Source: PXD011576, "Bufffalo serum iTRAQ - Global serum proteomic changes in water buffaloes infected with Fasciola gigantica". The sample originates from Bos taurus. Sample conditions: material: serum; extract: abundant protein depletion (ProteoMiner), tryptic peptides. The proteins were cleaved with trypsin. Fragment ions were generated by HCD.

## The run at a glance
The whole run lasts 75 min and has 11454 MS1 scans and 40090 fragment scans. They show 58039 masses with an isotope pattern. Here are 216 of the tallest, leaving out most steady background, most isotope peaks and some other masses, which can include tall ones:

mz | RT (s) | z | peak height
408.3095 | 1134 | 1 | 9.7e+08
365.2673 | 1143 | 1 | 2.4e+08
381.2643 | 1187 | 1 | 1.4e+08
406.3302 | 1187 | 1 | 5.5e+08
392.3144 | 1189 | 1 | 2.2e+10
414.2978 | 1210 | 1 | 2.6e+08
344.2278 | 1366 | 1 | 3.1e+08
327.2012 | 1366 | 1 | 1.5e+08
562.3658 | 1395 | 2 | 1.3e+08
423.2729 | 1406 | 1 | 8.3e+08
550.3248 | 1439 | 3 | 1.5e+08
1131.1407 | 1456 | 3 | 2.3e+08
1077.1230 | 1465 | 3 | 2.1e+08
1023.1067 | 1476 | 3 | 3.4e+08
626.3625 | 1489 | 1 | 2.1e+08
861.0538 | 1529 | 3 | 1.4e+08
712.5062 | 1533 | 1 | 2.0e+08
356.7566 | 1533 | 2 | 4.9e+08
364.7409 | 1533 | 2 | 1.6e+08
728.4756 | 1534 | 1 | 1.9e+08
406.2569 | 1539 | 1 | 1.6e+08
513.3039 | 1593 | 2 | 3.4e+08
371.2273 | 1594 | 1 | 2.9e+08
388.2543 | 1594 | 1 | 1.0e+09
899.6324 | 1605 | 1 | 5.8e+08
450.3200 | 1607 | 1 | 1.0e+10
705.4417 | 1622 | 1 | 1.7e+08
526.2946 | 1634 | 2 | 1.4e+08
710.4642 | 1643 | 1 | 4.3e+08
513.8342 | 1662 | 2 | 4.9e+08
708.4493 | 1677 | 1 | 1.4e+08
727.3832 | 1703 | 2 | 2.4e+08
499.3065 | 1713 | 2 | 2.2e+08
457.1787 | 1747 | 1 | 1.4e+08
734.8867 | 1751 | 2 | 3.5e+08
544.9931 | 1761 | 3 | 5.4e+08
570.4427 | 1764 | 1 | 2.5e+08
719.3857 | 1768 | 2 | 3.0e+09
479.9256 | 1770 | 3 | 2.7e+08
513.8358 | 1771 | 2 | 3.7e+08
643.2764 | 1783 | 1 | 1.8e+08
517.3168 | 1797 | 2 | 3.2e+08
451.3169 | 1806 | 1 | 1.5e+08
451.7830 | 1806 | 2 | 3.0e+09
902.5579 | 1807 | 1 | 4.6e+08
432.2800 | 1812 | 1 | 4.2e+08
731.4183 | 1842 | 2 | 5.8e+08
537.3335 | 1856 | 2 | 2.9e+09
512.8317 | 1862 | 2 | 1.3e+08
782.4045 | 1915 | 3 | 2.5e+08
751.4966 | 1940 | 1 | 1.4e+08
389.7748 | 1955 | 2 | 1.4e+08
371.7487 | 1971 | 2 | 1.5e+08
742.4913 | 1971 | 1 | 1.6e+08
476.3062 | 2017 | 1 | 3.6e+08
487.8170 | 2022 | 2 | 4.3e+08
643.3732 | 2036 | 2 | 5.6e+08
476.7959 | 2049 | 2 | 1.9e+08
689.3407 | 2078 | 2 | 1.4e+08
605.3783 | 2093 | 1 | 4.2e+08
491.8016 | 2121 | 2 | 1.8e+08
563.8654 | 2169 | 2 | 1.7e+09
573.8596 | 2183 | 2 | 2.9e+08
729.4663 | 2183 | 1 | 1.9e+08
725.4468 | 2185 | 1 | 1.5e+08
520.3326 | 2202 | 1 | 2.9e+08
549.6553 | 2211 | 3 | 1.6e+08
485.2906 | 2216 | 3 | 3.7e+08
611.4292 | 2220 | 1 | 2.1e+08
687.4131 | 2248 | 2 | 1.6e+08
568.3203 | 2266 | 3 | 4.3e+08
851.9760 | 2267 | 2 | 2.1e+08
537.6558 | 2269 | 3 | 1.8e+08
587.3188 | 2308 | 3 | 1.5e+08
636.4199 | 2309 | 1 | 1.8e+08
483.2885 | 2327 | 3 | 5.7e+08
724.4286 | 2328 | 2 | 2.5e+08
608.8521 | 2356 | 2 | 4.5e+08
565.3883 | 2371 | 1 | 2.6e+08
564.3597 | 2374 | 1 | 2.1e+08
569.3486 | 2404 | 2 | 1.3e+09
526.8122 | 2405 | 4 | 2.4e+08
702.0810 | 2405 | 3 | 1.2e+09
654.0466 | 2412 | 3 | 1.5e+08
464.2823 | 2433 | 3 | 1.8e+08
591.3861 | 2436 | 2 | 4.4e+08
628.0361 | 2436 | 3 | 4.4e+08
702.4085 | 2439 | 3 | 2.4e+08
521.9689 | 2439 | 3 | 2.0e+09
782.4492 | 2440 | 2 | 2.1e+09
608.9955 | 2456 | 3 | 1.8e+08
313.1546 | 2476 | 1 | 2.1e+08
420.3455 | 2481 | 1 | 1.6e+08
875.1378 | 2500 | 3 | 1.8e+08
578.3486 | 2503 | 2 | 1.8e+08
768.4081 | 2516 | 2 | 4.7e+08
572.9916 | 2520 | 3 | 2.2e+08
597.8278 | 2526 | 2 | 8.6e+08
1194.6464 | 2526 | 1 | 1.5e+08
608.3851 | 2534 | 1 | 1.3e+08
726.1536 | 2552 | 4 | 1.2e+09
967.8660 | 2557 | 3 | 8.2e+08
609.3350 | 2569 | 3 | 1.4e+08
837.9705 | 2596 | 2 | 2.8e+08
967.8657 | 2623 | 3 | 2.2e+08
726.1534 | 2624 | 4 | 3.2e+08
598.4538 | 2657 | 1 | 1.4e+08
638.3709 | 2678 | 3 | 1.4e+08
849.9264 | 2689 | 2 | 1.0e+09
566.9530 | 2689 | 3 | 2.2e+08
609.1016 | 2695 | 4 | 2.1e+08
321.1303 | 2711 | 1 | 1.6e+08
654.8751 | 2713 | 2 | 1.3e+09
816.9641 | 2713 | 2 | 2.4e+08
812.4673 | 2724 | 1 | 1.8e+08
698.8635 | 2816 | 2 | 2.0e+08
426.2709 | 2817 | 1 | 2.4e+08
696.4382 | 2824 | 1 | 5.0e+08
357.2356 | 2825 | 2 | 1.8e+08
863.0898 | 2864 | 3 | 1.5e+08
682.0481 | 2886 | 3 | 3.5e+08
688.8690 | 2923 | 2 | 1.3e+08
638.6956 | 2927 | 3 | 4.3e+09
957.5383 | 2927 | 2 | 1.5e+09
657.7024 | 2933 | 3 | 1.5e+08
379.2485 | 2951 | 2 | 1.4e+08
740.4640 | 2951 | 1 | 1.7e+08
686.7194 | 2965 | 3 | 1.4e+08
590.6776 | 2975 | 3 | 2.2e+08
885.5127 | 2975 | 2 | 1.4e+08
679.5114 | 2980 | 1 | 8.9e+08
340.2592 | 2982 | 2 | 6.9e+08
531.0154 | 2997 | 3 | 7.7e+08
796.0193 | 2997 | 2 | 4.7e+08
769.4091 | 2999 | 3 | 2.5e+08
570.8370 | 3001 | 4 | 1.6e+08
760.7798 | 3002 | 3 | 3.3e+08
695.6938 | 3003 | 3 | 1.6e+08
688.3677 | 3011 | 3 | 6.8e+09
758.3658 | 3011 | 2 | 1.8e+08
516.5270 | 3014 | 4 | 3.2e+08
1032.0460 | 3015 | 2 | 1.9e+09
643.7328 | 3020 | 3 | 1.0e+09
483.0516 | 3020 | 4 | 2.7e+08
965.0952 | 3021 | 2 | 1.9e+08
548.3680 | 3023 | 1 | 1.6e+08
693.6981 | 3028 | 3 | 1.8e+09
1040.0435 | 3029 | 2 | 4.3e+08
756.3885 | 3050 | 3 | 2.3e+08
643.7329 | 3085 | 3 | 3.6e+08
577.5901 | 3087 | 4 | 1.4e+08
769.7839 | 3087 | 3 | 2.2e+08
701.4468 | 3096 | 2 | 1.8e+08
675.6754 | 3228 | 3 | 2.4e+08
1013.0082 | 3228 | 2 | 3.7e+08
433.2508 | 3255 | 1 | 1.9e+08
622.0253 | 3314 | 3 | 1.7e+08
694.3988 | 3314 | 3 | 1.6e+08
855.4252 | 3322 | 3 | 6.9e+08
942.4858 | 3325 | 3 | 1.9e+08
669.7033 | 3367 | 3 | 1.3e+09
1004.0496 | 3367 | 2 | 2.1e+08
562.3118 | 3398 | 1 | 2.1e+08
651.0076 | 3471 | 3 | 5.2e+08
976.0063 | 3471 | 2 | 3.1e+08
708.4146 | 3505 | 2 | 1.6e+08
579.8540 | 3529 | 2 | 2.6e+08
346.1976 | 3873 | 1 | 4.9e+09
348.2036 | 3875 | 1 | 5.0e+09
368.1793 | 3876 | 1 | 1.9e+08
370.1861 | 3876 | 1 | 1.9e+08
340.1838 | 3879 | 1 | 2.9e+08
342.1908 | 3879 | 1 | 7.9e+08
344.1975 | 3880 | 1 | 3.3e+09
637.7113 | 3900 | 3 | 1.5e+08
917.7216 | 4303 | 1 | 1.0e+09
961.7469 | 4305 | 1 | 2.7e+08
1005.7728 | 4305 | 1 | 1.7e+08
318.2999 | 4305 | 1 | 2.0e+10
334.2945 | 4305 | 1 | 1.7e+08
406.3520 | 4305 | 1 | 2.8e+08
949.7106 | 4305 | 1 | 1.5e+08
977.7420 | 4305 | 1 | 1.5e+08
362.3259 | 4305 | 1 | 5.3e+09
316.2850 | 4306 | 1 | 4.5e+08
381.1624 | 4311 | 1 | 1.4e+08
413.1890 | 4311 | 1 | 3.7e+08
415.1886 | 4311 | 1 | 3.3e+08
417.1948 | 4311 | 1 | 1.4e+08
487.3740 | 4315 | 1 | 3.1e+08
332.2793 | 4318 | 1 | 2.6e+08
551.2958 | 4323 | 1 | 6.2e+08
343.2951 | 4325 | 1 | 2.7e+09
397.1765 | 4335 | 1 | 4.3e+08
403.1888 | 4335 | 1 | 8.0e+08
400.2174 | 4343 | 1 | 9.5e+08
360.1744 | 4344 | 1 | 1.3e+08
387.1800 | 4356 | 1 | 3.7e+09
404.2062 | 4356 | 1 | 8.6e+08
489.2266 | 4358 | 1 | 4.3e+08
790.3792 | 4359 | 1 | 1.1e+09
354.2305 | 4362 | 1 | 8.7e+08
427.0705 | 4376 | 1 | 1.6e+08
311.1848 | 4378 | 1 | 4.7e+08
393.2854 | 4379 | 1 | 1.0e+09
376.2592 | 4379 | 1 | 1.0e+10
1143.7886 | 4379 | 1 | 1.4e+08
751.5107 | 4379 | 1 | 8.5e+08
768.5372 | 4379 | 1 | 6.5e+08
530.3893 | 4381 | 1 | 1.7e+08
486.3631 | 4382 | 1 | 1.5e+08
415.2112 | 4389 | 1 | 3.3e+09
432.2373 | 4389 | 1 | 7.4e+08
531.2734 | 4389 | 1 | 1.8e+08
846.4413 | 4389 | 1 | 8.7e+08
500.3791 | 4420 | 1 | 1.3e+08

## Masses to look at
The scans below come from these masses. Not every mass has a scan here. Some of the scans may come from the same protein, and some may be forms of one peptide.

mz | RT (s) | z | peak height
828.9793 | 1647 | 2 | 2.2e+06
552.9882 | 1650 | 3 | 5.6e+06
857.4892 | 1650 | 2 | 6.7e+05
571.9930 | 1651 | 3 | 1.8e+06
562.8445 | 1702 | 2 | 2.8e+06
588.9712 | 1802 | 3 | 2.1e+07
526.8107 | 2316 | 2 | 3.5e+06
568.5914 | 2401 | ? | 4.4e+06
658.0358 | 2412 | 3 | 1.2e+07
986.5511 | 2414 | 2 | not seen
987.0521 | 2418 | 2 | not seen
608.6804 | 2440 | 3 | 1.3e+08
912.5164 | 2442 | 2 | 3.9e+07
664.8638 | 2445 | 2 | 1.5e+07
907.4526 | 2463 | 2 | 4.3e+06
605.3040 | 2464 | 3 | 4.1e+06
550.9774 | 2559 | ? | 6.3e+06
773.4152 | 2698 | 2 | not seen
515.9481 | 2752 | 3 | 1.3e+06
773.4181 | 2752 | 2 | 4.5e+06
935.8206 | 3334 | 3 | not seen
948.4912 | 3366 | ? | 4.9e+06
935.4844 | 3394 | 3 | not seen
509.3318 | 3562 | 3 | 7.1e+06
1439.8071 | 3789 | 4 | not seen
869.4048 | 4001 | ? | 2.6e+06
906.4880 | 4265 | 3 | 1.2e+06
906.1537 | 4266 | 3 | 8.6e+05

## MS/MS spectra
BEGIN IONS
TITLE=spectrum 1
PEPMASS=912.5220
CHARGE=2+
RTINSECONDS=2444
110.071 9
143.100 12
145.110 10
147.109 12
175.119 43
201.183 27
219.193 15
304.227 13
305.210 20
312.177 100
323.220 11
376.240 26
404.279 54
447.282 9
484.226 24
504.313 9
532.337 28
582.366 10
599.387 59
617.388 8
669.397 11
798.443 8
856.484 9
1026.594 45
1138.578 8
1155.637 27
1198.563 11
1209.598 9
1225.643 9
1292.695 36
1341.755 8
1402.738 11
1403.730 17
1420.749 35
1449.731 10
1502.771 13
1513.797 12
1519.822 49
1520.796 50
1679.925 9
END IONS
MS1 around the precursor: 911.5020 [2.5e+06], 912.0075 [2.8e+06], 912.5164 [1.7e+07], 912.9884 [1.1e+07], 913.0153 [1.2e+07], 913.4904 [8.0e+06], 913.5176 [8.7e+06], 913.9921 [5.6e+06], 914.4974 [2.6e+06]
Annotation:
110.071  H immonium
175.119  y1
305.210  intact tag
404.279  b1
532.337  b2
582.366  y5-NH3
599.387  y5
669.397  b3
798.443  b4
856.484  y7
1026.594  y9
1155.637  y10
1225.643  b8
1292.695  y11
1402.738  y12-H2O
1403.730  y12-NH3
1420.749  y12
1519.822  b11-NH3
Peptide candidates: {"(+304.21)-VQHEGLQEPLTLR": "90%"}
Protein: BOLA class I histocompatibility antigen, alpha chain BL3-7 (P13753, Bos taurus)

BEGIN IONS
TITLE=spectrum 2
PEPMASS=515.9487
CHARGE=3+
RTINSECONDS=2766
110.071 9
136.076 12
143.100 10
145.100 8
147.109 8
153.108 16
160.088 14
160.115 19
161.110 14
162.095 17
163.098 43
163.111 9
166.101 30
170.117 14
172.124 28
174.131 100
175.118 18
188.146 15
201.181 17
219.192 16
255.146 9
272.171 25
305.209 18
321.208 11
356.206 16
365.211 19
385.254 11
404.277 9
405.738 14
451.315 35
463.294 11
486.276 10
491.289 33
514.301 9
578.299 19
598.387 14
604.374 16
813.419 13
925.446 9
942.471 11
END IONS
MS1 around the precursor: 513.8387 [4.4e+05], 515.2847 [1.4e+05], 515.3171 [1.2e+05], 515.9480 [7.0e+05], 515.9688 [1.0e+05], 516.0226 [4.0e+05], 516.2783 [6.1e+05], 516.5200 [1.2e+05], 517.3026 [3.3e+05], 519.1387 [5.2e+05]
Annotation:
175.118  y1
255.146  y2-NH3
272.171  y2
305.209  intact tag
385.254  y3
463.294  a1
491.289  b1
514.301  y4
604.374  b2
813.419  y7
942.471  y8
Peptide candidates: {"(+304.21)-WLQ(+0.98)GNQELPR": "55%", "(+304.21)-WLQGN(+0.98)QELPR": "20%", "(+304.21)-WLQGNQ(+0.98)ELPR": "10%", "something else": "15%"}
Protein: Ig-like domain-containing protein (A5D7Q2, Bos taurus)

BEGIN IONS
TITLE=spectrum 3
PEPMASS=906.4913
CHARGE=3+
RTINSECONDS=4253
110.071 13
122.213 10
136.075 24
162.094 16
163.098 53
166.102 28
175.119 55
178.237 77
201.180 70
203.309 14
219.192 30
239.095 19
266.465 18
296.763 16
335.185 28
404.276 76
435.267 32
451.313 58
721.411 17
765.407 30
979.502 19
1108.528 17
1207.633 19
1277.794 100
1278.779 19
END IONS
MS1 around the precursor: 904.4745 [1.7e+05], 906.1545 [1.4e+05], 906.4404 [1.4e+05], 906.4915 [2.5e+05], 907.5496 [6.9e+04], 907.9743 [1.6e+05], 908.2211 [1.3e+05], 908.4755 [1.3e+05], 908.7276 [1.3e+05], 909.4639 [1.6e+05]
Annotation:
175.119  y1
404.276  b1
435.267  y3
765.407  b4
979.502  b6
1277.794  y8
Peptide candidates: {"[+304.2054]-VTMEVDAEC[+58.0055]VPVVK[+304.2054]DFIR selected as M+1": "85%", "something else": "15%"}
Protein: Galectin-3-binding protein (LGALS3BP, A7E3W2, Bos taurus)

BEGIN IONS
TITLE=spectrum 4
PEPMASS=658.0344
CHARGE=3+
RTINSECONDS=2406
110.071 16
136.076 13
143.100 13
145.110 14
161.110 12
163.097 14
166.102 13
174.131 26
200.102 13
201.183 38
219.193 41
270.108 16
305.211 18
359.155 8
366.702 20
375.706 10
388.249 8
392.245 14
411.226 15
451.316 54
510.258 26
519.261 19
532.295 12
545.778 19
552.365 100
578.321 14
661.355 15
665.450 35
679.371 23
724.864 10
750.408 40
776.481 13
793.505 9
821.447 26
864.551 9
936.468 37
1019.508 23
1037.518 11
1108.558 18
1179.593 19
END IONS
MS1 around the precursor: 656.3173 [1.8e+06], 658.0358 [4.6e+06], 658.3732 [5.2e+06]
Annotation:
200.102  AQ internal
305.211  intact tag
359.155  TAAD internal
388.249  y4-H2O²⁺
392.245  b1
451.316  y1
552.365  y2
578.321  b2
661.355  b3-H2O
665.450  y3
679.371  b3
750.408  b4
776.481  y4-NH3
793.505  y4
821.447  b5
864.551  y5
936.468  b6
1019.508  b7-H2O
1037.518  b7
1108.558  b8
1179.593  b9
Peptide candidates: {"(+304.21)-SWTAADTAAQITK(+304.21)": "99%"}
Protein: BOLA class I histocompatibility antigen, alpha chain BL3-7 (P13753, Bos taurus)

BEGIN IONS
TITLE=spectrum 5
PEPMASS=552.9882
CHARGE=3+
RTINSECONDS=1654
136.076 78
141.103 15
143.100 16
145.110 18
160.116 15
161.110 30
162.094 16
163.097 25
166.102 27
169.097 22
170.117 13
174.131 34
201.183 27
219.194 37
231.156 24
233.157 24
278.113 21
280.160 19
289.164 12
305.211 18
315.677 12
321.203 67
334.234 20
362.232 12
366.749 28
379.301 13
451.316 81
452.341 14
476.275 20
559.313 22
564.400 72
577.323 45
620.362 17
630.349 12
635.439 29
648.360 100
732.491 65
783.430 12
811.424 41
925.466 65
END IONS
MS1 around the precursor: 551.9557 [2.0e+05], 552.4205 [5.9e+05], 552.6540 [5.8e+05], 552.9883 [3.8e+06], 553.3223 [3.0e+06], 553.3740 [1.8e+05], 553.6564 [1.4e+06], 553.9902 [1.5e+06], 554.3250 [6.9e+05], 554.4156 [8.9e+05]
Annotation:
136.076  Y immonium
141.103  PA-CO internal
169.097  PA internal
278.113  YN internal
305.211  intact tag
362.232  b1
366.749  y4²⁺
451.316  y1
476.275  b2
559.313  b3-H2O
564.400  y2
577.323  b3
620.362  a4
630.349  b4-H2O
635.439  y3
648.360  b4
732.491  y4
783.430  a5
811.424  b5
925.466  b6
Peptide candidates: {"(+304.21)-GNTAYNPALK(+304.21)": "99%"}
Protein: Ig-like domain-containing protein (A5D7Q2, Bos taurus)

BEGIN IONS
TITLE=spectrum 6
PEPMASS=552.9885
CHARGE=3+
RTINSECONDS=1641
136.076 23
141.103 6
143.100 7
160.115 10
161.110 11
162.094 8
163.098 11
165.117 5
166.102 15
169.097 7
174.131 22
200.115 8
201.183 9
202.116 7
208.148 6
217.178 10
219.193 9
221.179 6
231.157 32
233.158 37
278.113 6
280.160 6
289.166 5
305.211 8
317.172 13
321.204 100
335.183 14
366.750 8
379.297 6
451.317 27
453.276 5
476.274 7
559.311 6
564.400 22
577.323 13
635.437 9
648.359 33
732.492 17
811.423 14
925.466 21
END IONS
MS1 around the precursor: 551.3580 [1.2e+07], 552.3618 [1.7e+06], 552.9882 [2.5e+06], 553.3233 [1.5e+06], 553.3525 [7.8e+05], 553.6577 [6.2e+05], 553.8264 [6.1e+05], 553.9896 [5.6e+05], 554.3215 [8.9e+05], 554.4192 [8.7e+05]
Same precursor as scan 5 and at about the same time. Shared peaks include that scan's b4, b5, b6, y1, y2, y3, y4 and y4²⁺.
Annotation:
136.076  Y immonium
305.211  intact tag
366.750  y4²⁺
451.317  y1
476.274  b2
559.311  b3-H2O
564.400  y2
577.323  b3
635.437  y3
648.359  b4
732.492  y4
811.423  b5
925.466  b6
Peptide candidates: {"(+304.21)-GNTAYNPALK(+304.21)": "99%"}
Protein: Ig-like domain-containing protein (A5D7Q2, Bos taurus)

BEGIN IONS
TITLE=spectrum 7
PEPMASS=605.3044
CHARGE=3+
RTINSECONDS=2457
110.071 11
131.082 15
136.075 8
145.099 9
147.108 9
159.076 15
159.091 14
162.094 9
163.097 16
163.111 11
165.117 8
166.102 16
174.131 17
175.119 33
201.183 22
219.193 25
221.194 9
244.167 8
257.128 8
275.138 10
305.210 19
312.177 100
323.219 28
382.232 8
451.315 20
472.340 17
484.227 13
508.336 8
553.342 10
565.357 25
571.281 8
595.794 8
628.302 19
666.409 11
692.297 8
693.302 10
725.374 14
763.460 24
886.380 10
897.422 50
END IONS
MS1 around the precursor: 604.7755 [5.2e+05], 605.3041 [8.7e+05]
Annotation:
131.082  a2
159.076  b2
159.091  W immonium
305.210  intact tag
382.232  y5²⁺
451.315  y1
508.336  y2
565.357  y3
666.409  y4
763.460  y5
Peptide candidates: {"SAEGASFTWNPTGGK(+304.21)": "90%"}
Protein: Ig-like domain-containing protein (A5D7Q2, Bos taurus)

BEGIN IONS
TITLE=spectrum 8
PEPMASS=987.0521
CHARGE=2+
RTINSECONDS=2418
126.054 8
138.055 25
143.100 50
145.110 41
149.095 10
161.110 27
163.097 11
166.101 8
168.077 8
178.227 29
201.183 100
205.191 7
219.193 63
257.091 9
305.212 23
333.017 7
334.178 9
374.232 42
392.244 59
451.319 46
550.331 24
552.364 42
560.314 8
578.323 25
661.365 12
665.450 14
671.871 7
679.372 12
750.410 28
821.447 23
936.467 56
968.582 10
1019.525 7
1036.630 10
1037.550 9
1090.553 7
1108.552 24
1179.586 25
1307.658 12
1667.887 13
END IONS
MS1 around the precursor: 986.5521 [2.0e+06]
Annotation:
305.212  intact tag
392.244  b1
451.319  y1
550.331  a2
552.364  y2
560.314  b2-H2O
578.323  b2
661.365  b3-H2O
665.450  y3
679.372  b3
750.410  b4
821.447  b5
936.467  b6
1036.630  y7
1090.553  b8-H2O
1108.552  b8
1179.586  b9
1307.658  b10
Peptide candidates: {"(+304.21)-SWTAADTAAQITK(+304.21) selected as M+1": "98%"}
Protein: BOLA class I histocompatibility antigen, alpha chain BL3-7 (P13753, Bos taurus)

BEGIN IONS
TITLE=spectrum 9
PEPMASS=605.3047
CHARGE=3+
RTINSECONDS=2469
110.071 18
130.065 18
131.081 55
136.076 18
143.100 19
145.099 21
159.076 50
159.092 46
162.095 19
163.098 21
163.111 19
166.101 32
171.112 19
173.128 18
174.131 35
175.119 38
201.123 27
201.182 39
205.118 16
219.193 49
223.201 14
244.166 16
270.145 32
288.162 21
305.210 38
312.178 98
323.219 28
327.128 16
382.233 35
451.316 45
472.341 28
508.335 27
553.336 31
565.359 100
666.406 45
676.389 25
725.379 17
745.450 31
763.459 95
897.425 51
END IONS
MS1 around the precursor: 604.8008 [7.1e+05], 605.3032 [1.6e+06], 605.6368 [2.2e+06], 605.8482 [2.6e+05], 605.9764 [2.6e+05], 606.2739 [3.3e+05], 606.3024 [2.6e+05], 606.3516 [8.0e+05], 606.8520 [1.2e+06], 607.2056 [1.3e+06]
The same precursor as scan 7 and at about the same time. Shared peaks include that scan's b2, y1, y2, y3, y4, y5 and y5²⁺.
Annotation:
131.081  a2
159.076  b2
159.092  W immonium
305.210  intact tag
327.128  b4-H2O
382.233  y5²⁺
451.316  y1
508.335  y2
565.359  y3
666.406  y4
745.450  y5-H2O
763.459  y5
Peptide candidates: {"SAEGASFTWNPTGGK(+304.21)": "90%"}
Protein: Ig-like domain-containing protein (A5D7Q2, Bos taurus)

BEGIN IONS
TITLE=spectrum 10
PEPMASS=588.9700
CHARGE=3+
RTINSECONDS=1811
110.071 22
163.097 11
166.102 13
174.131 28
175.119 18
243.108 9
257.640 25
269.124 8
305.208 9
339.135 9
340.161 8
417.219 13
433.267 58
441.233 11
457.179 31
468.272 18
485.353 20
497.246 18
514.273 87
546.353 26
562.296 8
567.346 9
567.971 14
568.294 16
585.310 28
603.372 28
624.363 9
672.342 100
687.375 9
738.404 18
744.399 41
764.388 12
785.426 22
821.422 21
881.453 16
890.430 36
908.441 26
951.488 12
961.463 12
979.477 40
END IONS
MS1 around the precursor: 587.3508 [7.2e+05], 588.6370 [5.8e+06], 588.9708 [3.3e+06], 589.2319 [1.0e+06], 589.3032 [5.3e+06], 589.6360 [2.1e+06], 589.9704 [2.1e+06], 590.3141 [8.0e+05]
Annotation:
175.119  y1
433.267  b1
497.246  y5-H2O
546.353  b2
603.372  b3
764.388  b4
890.430  b6-H2O
908.441  b6
951.488  a7
961.463  b7-H2O
979.477  b7
Peptide candidates: {"[+304.2054]-QLGC[+58.0055]GSAISAPGDAR": "75%", "something else": "25%"}
Protein: Scavenger receptor cysteine-rich domain-containing protein DMBT1 (DMBT1, A0A3Q1N0C4, Bos taurus), if the peptide is right
Apparently also in the isolation window: (+304.21)-YVGNM(+15.99)HGNEVLGR, charge 3, m/z 589.30; its peaks: b2 567.346, b3 624.363, y6 687.375, b4 738.404, y7 744.399, y8 881.453

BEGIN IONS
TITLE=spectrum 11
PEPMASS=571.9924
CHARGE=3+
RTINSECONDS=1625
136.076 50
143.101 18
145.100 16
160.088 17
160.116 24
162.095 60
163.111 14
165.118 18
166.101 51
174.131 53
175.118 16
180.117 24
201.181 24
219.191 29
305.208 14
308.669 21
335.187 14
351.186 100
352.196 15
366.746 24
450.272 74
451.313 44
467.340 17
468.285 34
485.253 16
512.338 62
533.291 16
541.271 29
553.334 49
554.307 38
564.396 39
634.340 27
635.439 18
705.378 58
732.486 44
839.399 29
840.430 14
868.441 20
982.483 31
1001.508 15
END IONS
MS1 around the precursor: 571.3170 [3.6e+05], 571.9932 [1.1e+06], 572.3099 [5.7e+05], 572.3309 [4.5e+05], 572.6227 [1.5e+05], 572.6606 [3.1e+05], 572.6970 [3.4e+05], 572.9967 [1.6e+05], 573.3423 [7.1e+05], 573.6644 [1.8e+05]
Against scan 6, the neutral mass is about 57.01 Da heavier. The two peak together, so the shorter may have broken off the longer in the ion source. The peaks in common include that scan's y1, y2, y3, y4 and y4²⁺. Shifted by that mass: scan 6's b2 to 533.291 (b3 here), b3 to 634.340 (b4 here), b4 to 705.378 (b5 here), b5 to 868.441 (b6 here), b6 to 982.483 (b7 here).
Annotation:
136.076  Y immonium
305.208  intact tag
366.746  y4²⁺
451.313  y1
533.291  b3
564.396  y2
634.340  b4
635.439  y3
705.378  b5
732.486  y4
868.441  b6
982.483  b7
Peptide candidates: {"(+304.21)-GGNTAYNPALK(+304.21)": "99%"}
Protein: Ig-like domain-containing protein (A5D7Q2, Bos taurus)

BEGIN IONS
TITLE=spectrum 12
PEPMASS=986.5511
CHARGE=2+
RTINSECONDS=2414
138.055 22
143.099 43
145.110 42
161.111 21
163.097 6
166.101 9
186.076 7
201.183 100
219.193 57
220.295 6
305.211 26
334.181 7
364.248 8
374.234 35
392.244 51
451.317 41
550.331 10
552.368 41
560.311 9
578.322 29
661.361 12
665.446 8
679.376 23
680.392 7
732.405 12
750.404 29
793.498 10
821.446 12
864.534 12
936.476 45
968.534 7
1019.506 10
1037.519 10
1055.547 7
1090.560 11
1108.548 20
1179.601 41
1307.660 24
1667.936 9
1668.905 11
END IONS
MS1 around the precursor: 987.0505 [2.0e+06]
Annotation:
305.211  intact tag
364.248  a1
392.244  b1
451.317  y1
550.331  a2
552.368  y2
560.311  b2-H2O
578.322  b2
661.361  b3-H2O
665.446  y3
679.376  b3
732.405  b4-H2O
750.404  b4
793.498  y4
864.534  y5
936.476  b6
1019.506  b7-H2O
1037.519  b7
1090.560  b8-H2O
1108.548  b8
1179.601  b9
1307.660  b10
Peptide candidates: {"(+304.21)-SWTAGETAAQITK(+304.21)": "60%", "(+304.21)-SWTAADTAAQITK(+304.21)": "25%"}
The fragments do not clearly separate these candidates.

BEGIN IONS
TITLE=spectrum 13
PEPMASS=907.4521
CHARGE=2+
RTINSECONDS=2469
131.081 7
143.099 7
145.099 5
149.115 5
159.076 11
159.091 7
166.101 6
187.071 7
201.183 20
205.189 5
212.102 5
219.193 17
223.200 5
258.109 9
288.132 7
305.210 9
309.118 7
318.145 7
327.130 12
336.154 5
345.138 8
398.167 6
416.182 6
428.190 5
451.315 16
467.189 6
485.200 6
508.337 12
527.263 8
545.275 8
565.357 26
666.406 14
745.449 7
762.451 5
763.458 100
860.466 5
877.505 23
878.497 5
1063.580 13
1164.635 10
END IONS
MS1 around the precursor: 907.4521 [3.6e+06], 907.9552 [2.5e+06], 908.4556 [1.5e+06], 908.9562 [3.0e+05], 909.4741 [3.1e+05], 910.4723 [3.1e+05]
Same neutral mass as scan 7, in a different charge state and at about the same time. Recurring here: scan 7's b2, y1, y2, y3, y4 and y5.
Annotation:
131.081  a2
159.076  b2
159.091  W immonium
187.071  EG internal
212.102  NP internal
258.109  AEG internal
288.132  TW internal
305.210  intact tag
318.145  SFT-H2O internal
327.130  b4-H2O
336.154  SFT internal
345.138  b4
398.167  b5-H2O
451.315  y1
485.200  b6-H2O
508.337  y2
565.357  y3
666.406  y4
745.449  y5-H2O
763.458  y5
860.466  y6-NH3
877.505  y6
1063.580  y7
1164.635  y8
Peptide candidates: {"SAEGASFTWNPTGGK(+304.21)": "99%"}
Protein: Ig-like domain-containing protein (A5D7Q2, Bos taurus)

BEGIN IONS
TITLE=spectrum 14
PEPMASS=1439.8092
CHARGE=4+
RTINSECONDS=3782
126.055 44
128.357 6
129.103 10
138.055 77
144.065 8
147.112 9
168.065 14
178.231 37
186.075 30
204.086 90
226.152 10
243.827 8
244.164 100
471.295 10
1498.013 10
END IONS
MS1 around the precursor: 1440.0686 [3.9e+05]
Annotation: no assignments
Peptide candidates: unknown

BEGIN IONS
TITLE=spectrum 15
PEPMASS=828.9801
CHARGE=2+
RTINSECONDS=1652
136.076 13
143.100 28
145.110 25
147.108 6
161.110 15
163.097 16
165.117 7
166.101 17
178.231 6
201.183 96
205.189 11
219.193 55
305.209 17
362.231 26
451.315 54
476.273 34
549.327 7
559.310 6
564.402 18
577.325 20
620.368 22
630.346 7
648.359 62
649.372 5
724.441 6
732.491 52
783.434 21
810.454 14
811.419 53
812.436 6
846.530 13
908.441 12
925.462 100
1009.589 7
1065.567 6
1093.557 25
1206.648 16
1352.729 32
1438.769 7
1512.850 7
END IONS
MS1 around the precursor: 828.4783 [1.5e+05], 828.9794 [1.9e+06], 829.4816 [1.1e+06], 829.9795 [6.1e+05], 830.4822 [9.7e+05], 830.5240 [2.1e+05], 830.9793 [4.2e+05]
Same neutral mass as scan 6, at another charge and at about the same time. Shared peaks include that scan's b2, b3, b4, b5, b6, y1, y2 and y4.
Annotation:
136.076  Y immonium
305.209  intact tag
362.231  b1
451.315  y1
476.273  b2
549.327  a3
559.310  b3-H2O
564.402  y2
577.325  b3
630.346  b4-H2O
648.359  b4
732.491  y4
811.419  b5
846.530  y5
908.441  b6-NH3
925.462  b6
1009.589  y6
1093.557  b8
1206.648  b9
Peptide candidates: {"(+304.21)-GNTAYNPALK(+304.21)": "99%"}
Protein: Ig-like domain-containing protein (A5D7Q2, Bos taurus)

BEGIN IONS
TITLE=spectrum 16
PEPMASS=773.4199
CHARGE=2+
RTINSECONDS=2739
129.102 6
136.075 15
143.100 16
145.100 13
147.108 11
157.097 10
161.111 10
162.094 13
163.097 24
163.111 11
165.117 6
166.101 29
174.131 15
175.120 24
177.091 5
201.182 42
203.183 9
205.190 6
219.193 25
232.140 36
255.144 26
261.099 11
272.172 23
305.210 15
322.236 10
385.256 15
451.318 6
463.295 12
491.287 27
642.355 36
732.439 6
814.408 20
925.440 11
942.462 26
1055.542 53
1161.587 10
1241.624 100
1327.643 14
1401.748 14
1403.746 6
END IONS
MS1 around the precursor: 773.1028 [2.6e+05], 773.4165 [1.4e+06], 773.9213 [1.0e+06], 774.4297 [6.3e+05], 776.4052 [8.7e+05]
Annotation:
175.120  y1
255.144  y2-NH3
272.172  y2
305.210  intact tag
385.256  y3
463.295  a1
491.287  b1
642.355  y5
732.439  b3
814.408  y7
925.440  y8-NH3
942.462  y8
1055.542  y9
1161.587  b7
Peptide candidates: {"(+304.21)-WLQGN(+0.98)QELPR": "90%", "(+304.21)-WLQGNQ(+0.98)ELPR": "10%"}
The peaks do not settle the modification site.
Protein: Ig-like domain-containing protein (A5D7Q2, Bos taurus)

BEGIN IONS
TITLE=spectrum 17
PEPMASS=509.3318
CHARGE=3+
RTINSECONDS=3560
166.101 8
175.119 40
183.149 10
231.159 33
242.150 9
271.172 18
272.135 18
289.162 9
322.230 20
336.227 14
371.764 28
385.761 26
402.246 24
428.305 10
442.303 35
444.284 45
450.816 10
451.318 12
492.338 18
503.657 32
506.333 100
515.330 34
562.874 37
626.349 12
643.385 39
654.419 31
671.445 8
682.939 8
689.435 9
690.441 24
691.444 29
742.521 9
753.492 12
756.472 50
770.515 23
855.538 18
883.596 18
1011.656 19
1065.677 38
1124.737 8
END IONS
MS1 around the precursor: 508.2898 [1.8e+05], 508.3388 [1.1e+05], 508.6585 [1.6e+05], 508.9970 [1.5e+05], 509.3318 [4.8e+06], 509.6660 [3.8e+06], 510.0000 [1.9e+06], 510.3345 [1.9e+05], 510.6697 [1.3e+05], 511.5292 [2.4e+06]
Annotation:
175.119  y1
272.135  y2-NH3
289.162  y2
385.761  b4²⁺
402.246  y3
442.303  b5²⁺
503.657  p-NH3³⁺
562.874  b7²⁺
643.385  y5
742.521  a4
753.492  b4-NH3
756.472  y6
770.515  b4
883.596  b5
1124.737  b7
Peptide candidates: {"(+304.21)-VLRPLR(+14.02)AINR": "70%", "something else": "30%"}
Protein: Voltage-dependent T-type calcium channel subunit alpha (CACNA1G, F1MR37, Bos taurus), if the peptide is right

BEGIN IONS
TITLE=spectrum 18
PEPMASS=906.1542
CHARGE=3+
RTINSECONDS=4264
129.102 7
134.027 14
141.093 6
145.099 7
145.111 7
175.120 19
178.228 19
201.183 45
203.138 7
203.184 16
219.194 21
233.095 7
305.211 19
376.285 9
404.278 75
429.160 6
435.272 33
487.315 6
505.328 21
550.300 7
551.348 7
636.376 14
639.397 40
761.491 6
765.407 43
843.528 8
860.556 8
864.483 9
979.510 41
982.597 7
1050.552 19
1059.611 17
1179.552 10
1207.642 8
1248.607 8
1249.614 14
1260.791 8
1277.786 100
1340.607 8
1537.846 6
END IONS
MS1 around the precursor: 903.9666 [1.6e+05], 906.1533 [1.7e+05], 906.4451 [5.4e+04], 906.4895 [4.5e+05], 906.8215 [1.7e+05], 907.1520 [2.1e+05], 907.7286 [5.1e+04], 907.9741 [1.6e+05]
Annotation:
175.120  y1
233.095  TM internal
305.211  intact tag
376.285  a1
404.278  b1
435.272  y3
487.315  b2-H2O
505.328  b2
550.300  y4
636.376  b3
639.397  y8²⁺
765.407  b4
843.528  PVVK[+304.2054]D internal
864.483  b5
979.510  b6
982.597  y5
1050.552  b7
1277.786  y8
1340.607  b9
1537.846  y10
Peptide candidates: {"[+304.2054]-VTMEVDAEC[+58.0055]VPVVK[+304.2054]DFIR": "90%"}
Protein: Galectin-3-binding protein (LGALS3BP, A7E3W2, Bos taurus)

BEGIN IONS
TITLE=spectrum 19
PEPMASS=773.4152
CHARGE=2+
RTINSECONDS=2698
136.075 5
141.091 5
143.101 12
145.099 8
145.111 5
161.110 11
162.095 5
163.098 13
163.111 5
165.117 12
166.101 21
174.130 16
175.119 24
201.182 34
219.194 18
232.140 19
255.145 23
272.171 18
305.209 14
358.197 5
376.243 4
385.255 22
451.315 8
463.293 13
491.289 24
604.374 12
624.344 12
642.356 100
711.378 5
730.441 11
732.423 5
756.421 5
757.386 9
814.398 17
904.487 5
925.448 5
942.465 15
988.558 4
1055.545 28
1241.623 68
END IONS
Same precursor as scan 16. The peaks in common include scan 16's b3, y1, y2, y3, y5, y7, y8 and y9.
Annotation:
175.119  y1
255.145  y2-NH3
272.171  y2
385.255  y3
463.293  a1
491.289  b1
604.374  b2
624.344  y5-H2O
642.356  y5
732.423  b3
757.386  y6
814.398  y7
904.487  b5
925.448  y8-NH3
942.465  y8
1055.545  y9
Peptide candidates: {"(+304.21)-WLQGN(+0.98)QELPR": "99%"}
Protein: Ig-like domain-containing protein (A5D7Q2, Bos taurus)

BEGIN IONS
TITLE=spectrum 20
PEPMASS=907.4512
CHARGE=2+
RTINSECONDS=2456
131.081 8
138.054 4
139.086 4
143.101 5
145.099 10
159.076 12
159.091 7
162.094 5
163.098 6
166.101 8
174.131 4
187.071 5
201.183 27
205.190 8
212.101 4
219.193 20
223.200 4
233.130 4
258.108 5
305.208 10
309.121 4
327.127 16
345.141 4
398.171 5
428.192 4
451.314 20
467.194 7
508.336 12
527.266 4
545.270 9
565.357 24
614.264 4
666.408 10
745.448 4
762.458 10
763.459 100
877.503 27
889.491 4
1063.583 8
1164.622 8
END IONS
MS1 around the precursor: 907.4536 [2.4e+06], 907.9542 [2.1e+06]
The same precursor as scan 13 and at about the same time. Recurring here: that scan's y1, y2, y3, y4, y5, y6, y7 and y8.
Annotation:
131.081  a2
159.076  b2
159.091  W immonium
187.071  EG internal
212.101  NP internal
258.108  AEG internal
327.127  b4-H2O
345.141  b4
398.171  b5-H2O
451.314  y1
508.336  y2
565.357  y3
666.408  y4
745.448  y5-H2O
763.459  y5
877.503  y6
1063.583  y7
1164.622  y8
Peptide candidates: {"SAEGASFTWNPTGGK(+304.21)": "99%"}
Protein: Ig-like domain-containing protein (A5D7Q2, Bos taurus)

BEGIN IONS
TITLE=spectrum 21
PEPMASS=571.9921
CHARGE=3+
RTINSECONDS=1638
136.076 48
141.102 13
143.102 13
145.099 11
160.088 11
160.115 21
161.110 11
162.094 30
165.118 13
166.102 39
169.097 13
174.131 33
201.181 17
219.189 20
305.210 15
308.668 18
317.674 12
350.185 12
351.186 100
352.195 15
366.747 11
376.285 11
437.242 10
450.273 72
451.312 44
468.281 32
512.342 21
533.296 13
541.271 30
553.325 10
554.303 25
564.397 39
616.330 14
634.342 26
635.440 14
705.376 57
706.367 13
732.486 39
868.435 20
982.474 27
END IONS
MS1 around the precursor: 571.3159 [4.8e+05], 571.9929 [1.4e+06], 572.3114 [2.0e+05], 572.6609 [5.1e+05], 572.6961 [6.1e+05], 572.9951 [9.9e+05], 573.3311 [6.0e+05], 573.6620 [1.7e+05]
The same precursor as scan 11 and at about the same time. Shared peaks include that scan's b5, b6, b7, y1, y2, y3, y4 and y4²⁺.
Annotation:
136.076  Y immonium
305.210  intact tag
366.747  y4²⁺
451.312  y1
533.296  b3
564.397  y2
616.330  b4-H2O
634.342  b4
635.440  y3
705.376  b5
732.486  y4
868.435  b6
982.474  b7
Peptide candidates: {"(+304.21)-GGNTAYNPALK(+304.21)": "99%"}
Protein: Ig-like domain-containing protein (A5D7Q2, Bos taurus)

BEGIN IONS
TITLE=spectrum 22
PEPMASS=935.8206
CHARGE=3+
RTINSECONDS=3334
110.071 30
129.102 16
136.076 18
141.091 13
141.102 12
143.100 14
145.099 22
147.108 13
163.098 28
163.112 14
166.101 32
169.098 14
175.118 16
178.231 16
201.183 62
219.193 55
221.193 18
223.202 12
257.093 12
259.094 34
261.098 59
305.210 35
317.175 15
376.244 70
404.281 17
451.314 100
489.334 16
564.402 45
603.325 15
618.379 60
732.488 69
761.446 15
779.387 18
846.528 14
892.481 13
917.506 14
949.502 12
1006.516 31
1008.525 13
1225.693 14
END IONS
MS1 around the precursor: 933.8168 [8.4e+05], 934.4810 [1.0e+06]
Annotation:
136.076  Y immonium
305.210  intact tag
376.244  b1
451.314  y1
489.334  b2
564.402  y2
618.379  b3
732.488  y4
779.387  b4
846.528  y5
892.481  b5
Peptide candidates: {"[+304.2054]-ALEC[+58.0055]LAC[+58.0055]ITGGGNTAYNPALK[+304.2054] selected as M+1": "85%", "something else": "15%"}
Protein: Ig-like domain-containing protein (A5D7Q2, Bos taurus)

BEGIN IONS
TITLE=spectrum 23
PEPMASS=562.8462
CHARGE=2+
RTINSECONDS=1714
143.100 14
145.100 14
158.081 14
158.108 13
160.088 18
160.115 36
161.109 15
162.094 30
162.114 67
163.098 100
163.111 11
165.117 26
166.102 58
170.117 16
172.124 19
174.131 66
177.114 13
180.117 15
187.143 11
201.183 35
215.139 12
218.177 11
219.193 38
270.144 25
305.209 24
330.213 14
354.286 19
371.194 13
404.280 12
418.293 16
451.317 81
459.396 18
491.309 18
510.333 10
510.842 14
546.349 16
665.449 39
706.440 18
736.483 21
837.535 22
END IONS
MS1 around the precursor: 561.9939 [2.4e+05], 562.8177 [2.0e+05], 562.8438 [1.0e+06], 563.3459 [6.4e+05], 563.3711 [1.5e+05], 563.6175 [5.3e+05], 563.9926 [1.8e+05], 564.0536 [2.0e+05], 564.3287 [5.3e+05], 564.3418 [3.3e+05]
Annotation:
270.144  b3-H2O
371.194  b4-H2O
451.317  y1
510.333  y7-H2O²⁺
665.449  y3
736.483  y4
837.535  y5
Peptide candidates: {"SSLTATIK(+304.21)": "99%"}
Protein: Ig-like domain-containing protein (A5D7Q2, Bos taurus)

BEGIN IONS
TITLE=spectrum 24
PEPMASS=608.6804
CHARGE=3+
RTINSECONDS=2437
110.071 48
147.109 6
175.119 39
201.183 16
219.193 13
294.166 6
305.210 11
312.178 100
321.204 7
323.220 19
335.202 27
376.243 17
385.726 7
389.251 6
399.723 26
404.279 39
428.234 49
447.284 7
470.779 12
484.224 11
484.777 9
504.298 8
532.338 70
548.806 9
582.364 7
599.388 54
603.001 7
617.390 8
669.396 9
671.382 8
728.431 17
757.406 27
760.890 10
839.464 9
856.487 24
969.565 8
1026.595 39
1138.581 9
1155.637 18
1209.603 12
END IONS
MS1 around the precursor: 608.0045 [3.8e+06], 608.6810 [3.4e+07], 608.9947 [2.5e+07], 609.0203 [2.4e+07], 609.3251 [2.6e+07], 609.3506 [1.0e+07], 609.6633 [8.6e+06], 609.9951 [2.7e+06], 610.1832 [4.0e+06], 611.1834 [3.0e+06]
Same neutral mass as scan 1, in a different charge state and at about the same time. The peaks in common include that scan's b1, b2, b3, y1, y5, y7, y9 and y10.
Annotation:
110.071  H immonium
175.119  y1
305.210  intact tag
335.202  b3²⁺
389.251  y3
399.723  b4²⁺
404.279  b1
428.234  b5²⁺
484.777  b6²⁺
532.338  b2
548.806  b7²⁺
582.364  y5-NH3
599.388  y5
603.001  p-NH3³⁺
669.396  b3
728.431  y6
839.464  y7-NH3
856.487  y7
969.565  y8
1026.595  y9
1155.637  y10
Peptide candidates: {"(+304.21)-VQHEGLQEPLTLR": "99%"}
Protein: BOLA class I histocompatibility antigen, alpha chain BL3-7 (P13753, Bos taurus)

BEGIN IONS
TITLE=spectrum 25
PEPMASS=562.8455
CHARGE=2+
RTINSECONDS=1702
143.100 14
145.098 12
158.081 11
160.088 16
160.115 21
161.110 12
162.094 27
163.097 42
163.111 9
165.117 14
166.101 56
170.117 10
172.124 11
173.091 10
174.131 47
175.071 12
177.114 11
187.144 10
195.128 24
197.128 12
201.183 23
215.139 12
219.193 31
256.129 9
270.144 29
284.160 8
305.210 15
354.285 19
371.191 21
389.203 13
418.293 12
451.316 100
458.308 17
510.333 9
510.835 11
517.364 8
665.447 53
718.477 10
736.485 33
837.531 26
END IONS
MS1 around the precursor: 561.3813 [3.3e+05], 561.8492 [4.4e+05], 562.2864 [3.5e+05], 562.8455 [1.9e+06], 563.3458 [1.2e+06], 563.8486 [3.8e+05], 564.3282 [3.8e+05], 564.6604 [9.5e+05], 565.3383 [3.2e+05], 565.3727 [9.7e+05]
Same precursor as scan 23 and at about the same time. Recurring here: that scan's y1, y3, y4 and y5.
Annotation:
175.071  b2
270.144  b3-H2O
305.210  intact tag
371.191  b4-H2O
389.203  b4
451.316  y1
665.447  y3
718.477  y4-H2O
736.485  y4
837.531  y5
Peptide candidates: {"SSLTATIK(+304.21)": "99%"}
Protein: Ig-like domain-containing protein (A5D7Q2, Bos taurus)

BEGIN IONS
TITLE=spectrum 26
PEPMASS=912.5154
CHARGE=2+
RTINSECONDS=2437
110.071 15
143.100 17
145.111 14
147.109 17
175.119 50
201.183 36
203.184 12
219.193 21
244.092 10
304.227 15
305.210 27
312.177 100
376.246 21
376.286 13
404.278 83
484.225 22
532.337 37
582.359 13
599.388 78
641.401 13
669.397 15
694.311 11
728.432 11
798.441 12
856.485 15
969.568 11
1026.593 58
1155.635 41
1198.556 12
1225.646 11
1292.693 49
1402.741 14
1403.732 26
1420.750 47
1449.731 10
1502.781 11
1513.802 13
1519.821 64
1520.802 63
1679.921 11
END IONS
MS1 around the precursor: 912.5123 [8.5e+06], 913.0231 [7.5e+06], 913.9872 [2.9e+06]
Same neutral mass as scan 24, in a different charge state and at about the same time. Shared peaks include scan 24's b3, y1, y5, y6, y7, y8, y9 and y10.
Annotation:
110.071  H immonium
175.119  y1
305.210  intact tag
376.286  a1
404.278  b1
532.337  b2
582.359  y5-NH3
599.388  y5
641.401  a3
669.397  b3
728.432  y6
798.441  b4
856.485  y7
969.568  y8
1026.593  y9
1155.635  y10
1225.646  b8
1292.693  y11
1402.741  y12-H2O
1403.732  y12-NH3
1420.750  y12
Peptide candidates: {"(+304.21)-VQHEGLQEPLTLR": "99%"}
Protein: BOLA class I histocompatibility antigen, alpha chain BL3-7 (P13753, Bos taurus)

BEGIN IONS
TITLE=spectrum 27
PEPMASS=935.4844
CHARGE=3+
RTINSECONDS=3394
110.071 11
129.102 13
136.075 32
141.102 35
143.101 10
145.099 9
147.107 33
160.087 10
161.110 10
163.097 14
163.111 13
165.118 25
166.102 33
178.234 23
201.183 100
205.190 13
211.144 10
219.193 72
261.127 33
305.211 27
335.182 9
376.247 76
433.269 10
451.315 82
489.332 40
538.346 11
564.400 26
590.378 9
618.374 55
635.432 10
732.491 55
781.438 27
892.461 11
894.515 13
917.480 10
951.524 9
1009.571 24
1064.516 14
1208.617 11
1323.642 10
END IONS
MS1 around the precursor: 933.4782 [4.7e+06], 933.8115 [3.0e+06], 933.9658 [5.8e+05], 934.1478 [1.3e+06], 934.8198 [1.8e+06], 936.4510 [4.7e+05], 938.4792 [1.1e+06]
Relative to scan 11, the neutral mass is about 1090.48 Da heavier. Shared peaks include that scan's y1, y2, y3 and y4.
Annotation:
136.075  Y immonium
305.211  intact tag
376.247  b1
451.315  y1
489.332  b2
564.400  y2
590.378  a3
618.374  b3
635.432  y3
732.491  y4
892.461  b5
Peptide candidates: {"[+304.2054]-ALEC[+58.0055]LAC[+58.0055]ITGGGNTAYNPALK[+304.2054]": "90%"}
Protein: Ig-like domain-containing protein (A5D7Q2, Bos taurus)

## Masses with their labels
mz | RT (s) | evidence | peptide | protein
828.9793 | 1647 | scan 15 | (+304.21)-GNTAYNPALK(+304.21) | Ig-like domain-containing protein (A5D7Q2)
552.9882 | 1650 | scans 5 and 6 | (+304.21)-GNTAYNPALK(+304.21) | Ig-like domain-containing protein (A5D7Q2)
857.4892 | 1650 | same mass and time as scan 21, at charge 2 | (+304.21)-GGNTAYNPALK(+304.21) | Ig-like domain-containing protein (A5D7Q2)
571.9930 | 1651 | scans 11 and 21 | (+304.21)-GGNTAYNPALK(+304.21) | Ig-like domain-containing protein (A5D7Q2)
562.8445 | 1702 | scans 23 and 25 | SSLTATIK(+304.21) | Ig-like domain-containing protein (A5D7Q2)
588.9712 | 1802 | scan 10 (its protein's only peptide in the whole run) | [+304.2054]-QLGC[+58.0055]GSAISAPGDAR (uncertain) | DMBT1, if the peptide is right (rests on one peptide)
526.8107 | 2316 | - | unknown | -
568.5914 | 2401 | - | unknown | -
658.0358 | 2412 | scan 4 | (+304.21)-SWTAADTAAQITK(+304.21) | BOLA class I histocompatibility antigen, alpha chain BL3-7 (P13753)
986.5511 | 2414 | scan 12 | (+304.21)-SWTAGETAAQITK(+304.21) (uncertain) | -
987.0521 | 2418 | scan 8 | (+304.21)-SWTAADTAAQITK(+304.21) selected as M+1 | BOLA class I histocompatibility antigen, alpha chain BL3-7 (P13753)
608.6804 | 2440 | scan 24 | (+304.21)-VQHEGLQEPLTLR | BOLA class I histocompatibility antigen, alpha chain BL3-7 (P13753)
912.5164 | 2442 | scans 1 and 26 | (+304.21)-VQHEGLQEPLTLR | BOLA class I histocompatibility antigen, alpha chain BL3-7 (P13753)
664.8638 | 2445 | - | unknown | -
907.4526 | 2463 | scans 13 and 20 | SAEGASFTWNPTGGK(+304.21) | Ig-like domain-containing protein (A5D7Q2)
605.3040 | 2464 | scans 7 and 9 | SAEGASFTWNPTGGK(+304.21) | Ig-like domain-containing protein (A5D7Q2)
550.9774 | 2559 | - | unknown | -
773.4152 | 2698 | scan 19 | (+304.21)-WLQGN(+0.98)QELPR | Ig-like domain-containing protein (A5D7Q2)
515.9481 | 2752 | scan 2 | (+304.21)-WLQ(+0.98)GNQELPR (uncertain) | Ig-like domain-containing protein (A5D7Q2)
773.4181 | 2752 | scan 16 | (+304.21)-WLQGN(+0.98)QELPR (site uncertain) | Ig-like domain-containing protein (A5D7Q2)
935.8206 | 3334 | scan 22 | [+304.2054]-ALEC[+58.0055]LAC[+58.0055]ITGGGNTAYNPALK[+304.2054] selected as M+1 | Ig-like domain-containing protein (A5D7Q2)
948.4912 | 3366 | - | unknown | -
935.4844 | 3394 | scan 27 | [+304.2054]-ALEC[+58.0055]LAC[+58.0055]ITGGGNTAYNPALK[+304.2054] | Ig-like domain-containing protein (A5D7Q2)
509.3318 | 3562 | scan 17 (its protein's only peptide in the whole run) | (+304.21)-VLRPLR(+14.02)AINR (uncertain) | CACNA1G, if the peptide is right (rests on one peptide)
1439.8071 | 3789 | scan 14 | unknown | -
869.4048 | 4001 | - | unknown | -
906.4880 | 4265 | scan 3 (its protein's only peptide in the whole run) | [+304.2054]-VTMEVDAEC[+58.0055]VPVVK[+304.2054]DFIR selected as M+1 | LGALS3BP (rests on one peptide)
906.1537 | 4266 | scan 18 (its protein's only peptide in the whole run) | [+304.2054]-VTMEVDAEC[+58.0055]VPVVK[+304.2054]DFIR | LGALS3BP (rests on one peptide)

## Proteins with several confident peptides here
- Scans 1, 4, 8, 24 and 26: 2 peptides of BOLA class I histocompatibility antigen, alpha chain BL3-7 (P13753, Bos taurus). These scans cover residues 159-171 and 288-300 of its 364 residues.
- Scans 2, 5, 6, 7, 9, 11, 13, 15, 16, 19, 20, 21, 22, 23, 25 and 27: 6 peptides of Ig-like domain-containing protein (A5D7Q2, Bos taurus). These scans cover residues 63-83, 287-301, 346-353 and 398-407 of its 487 residues.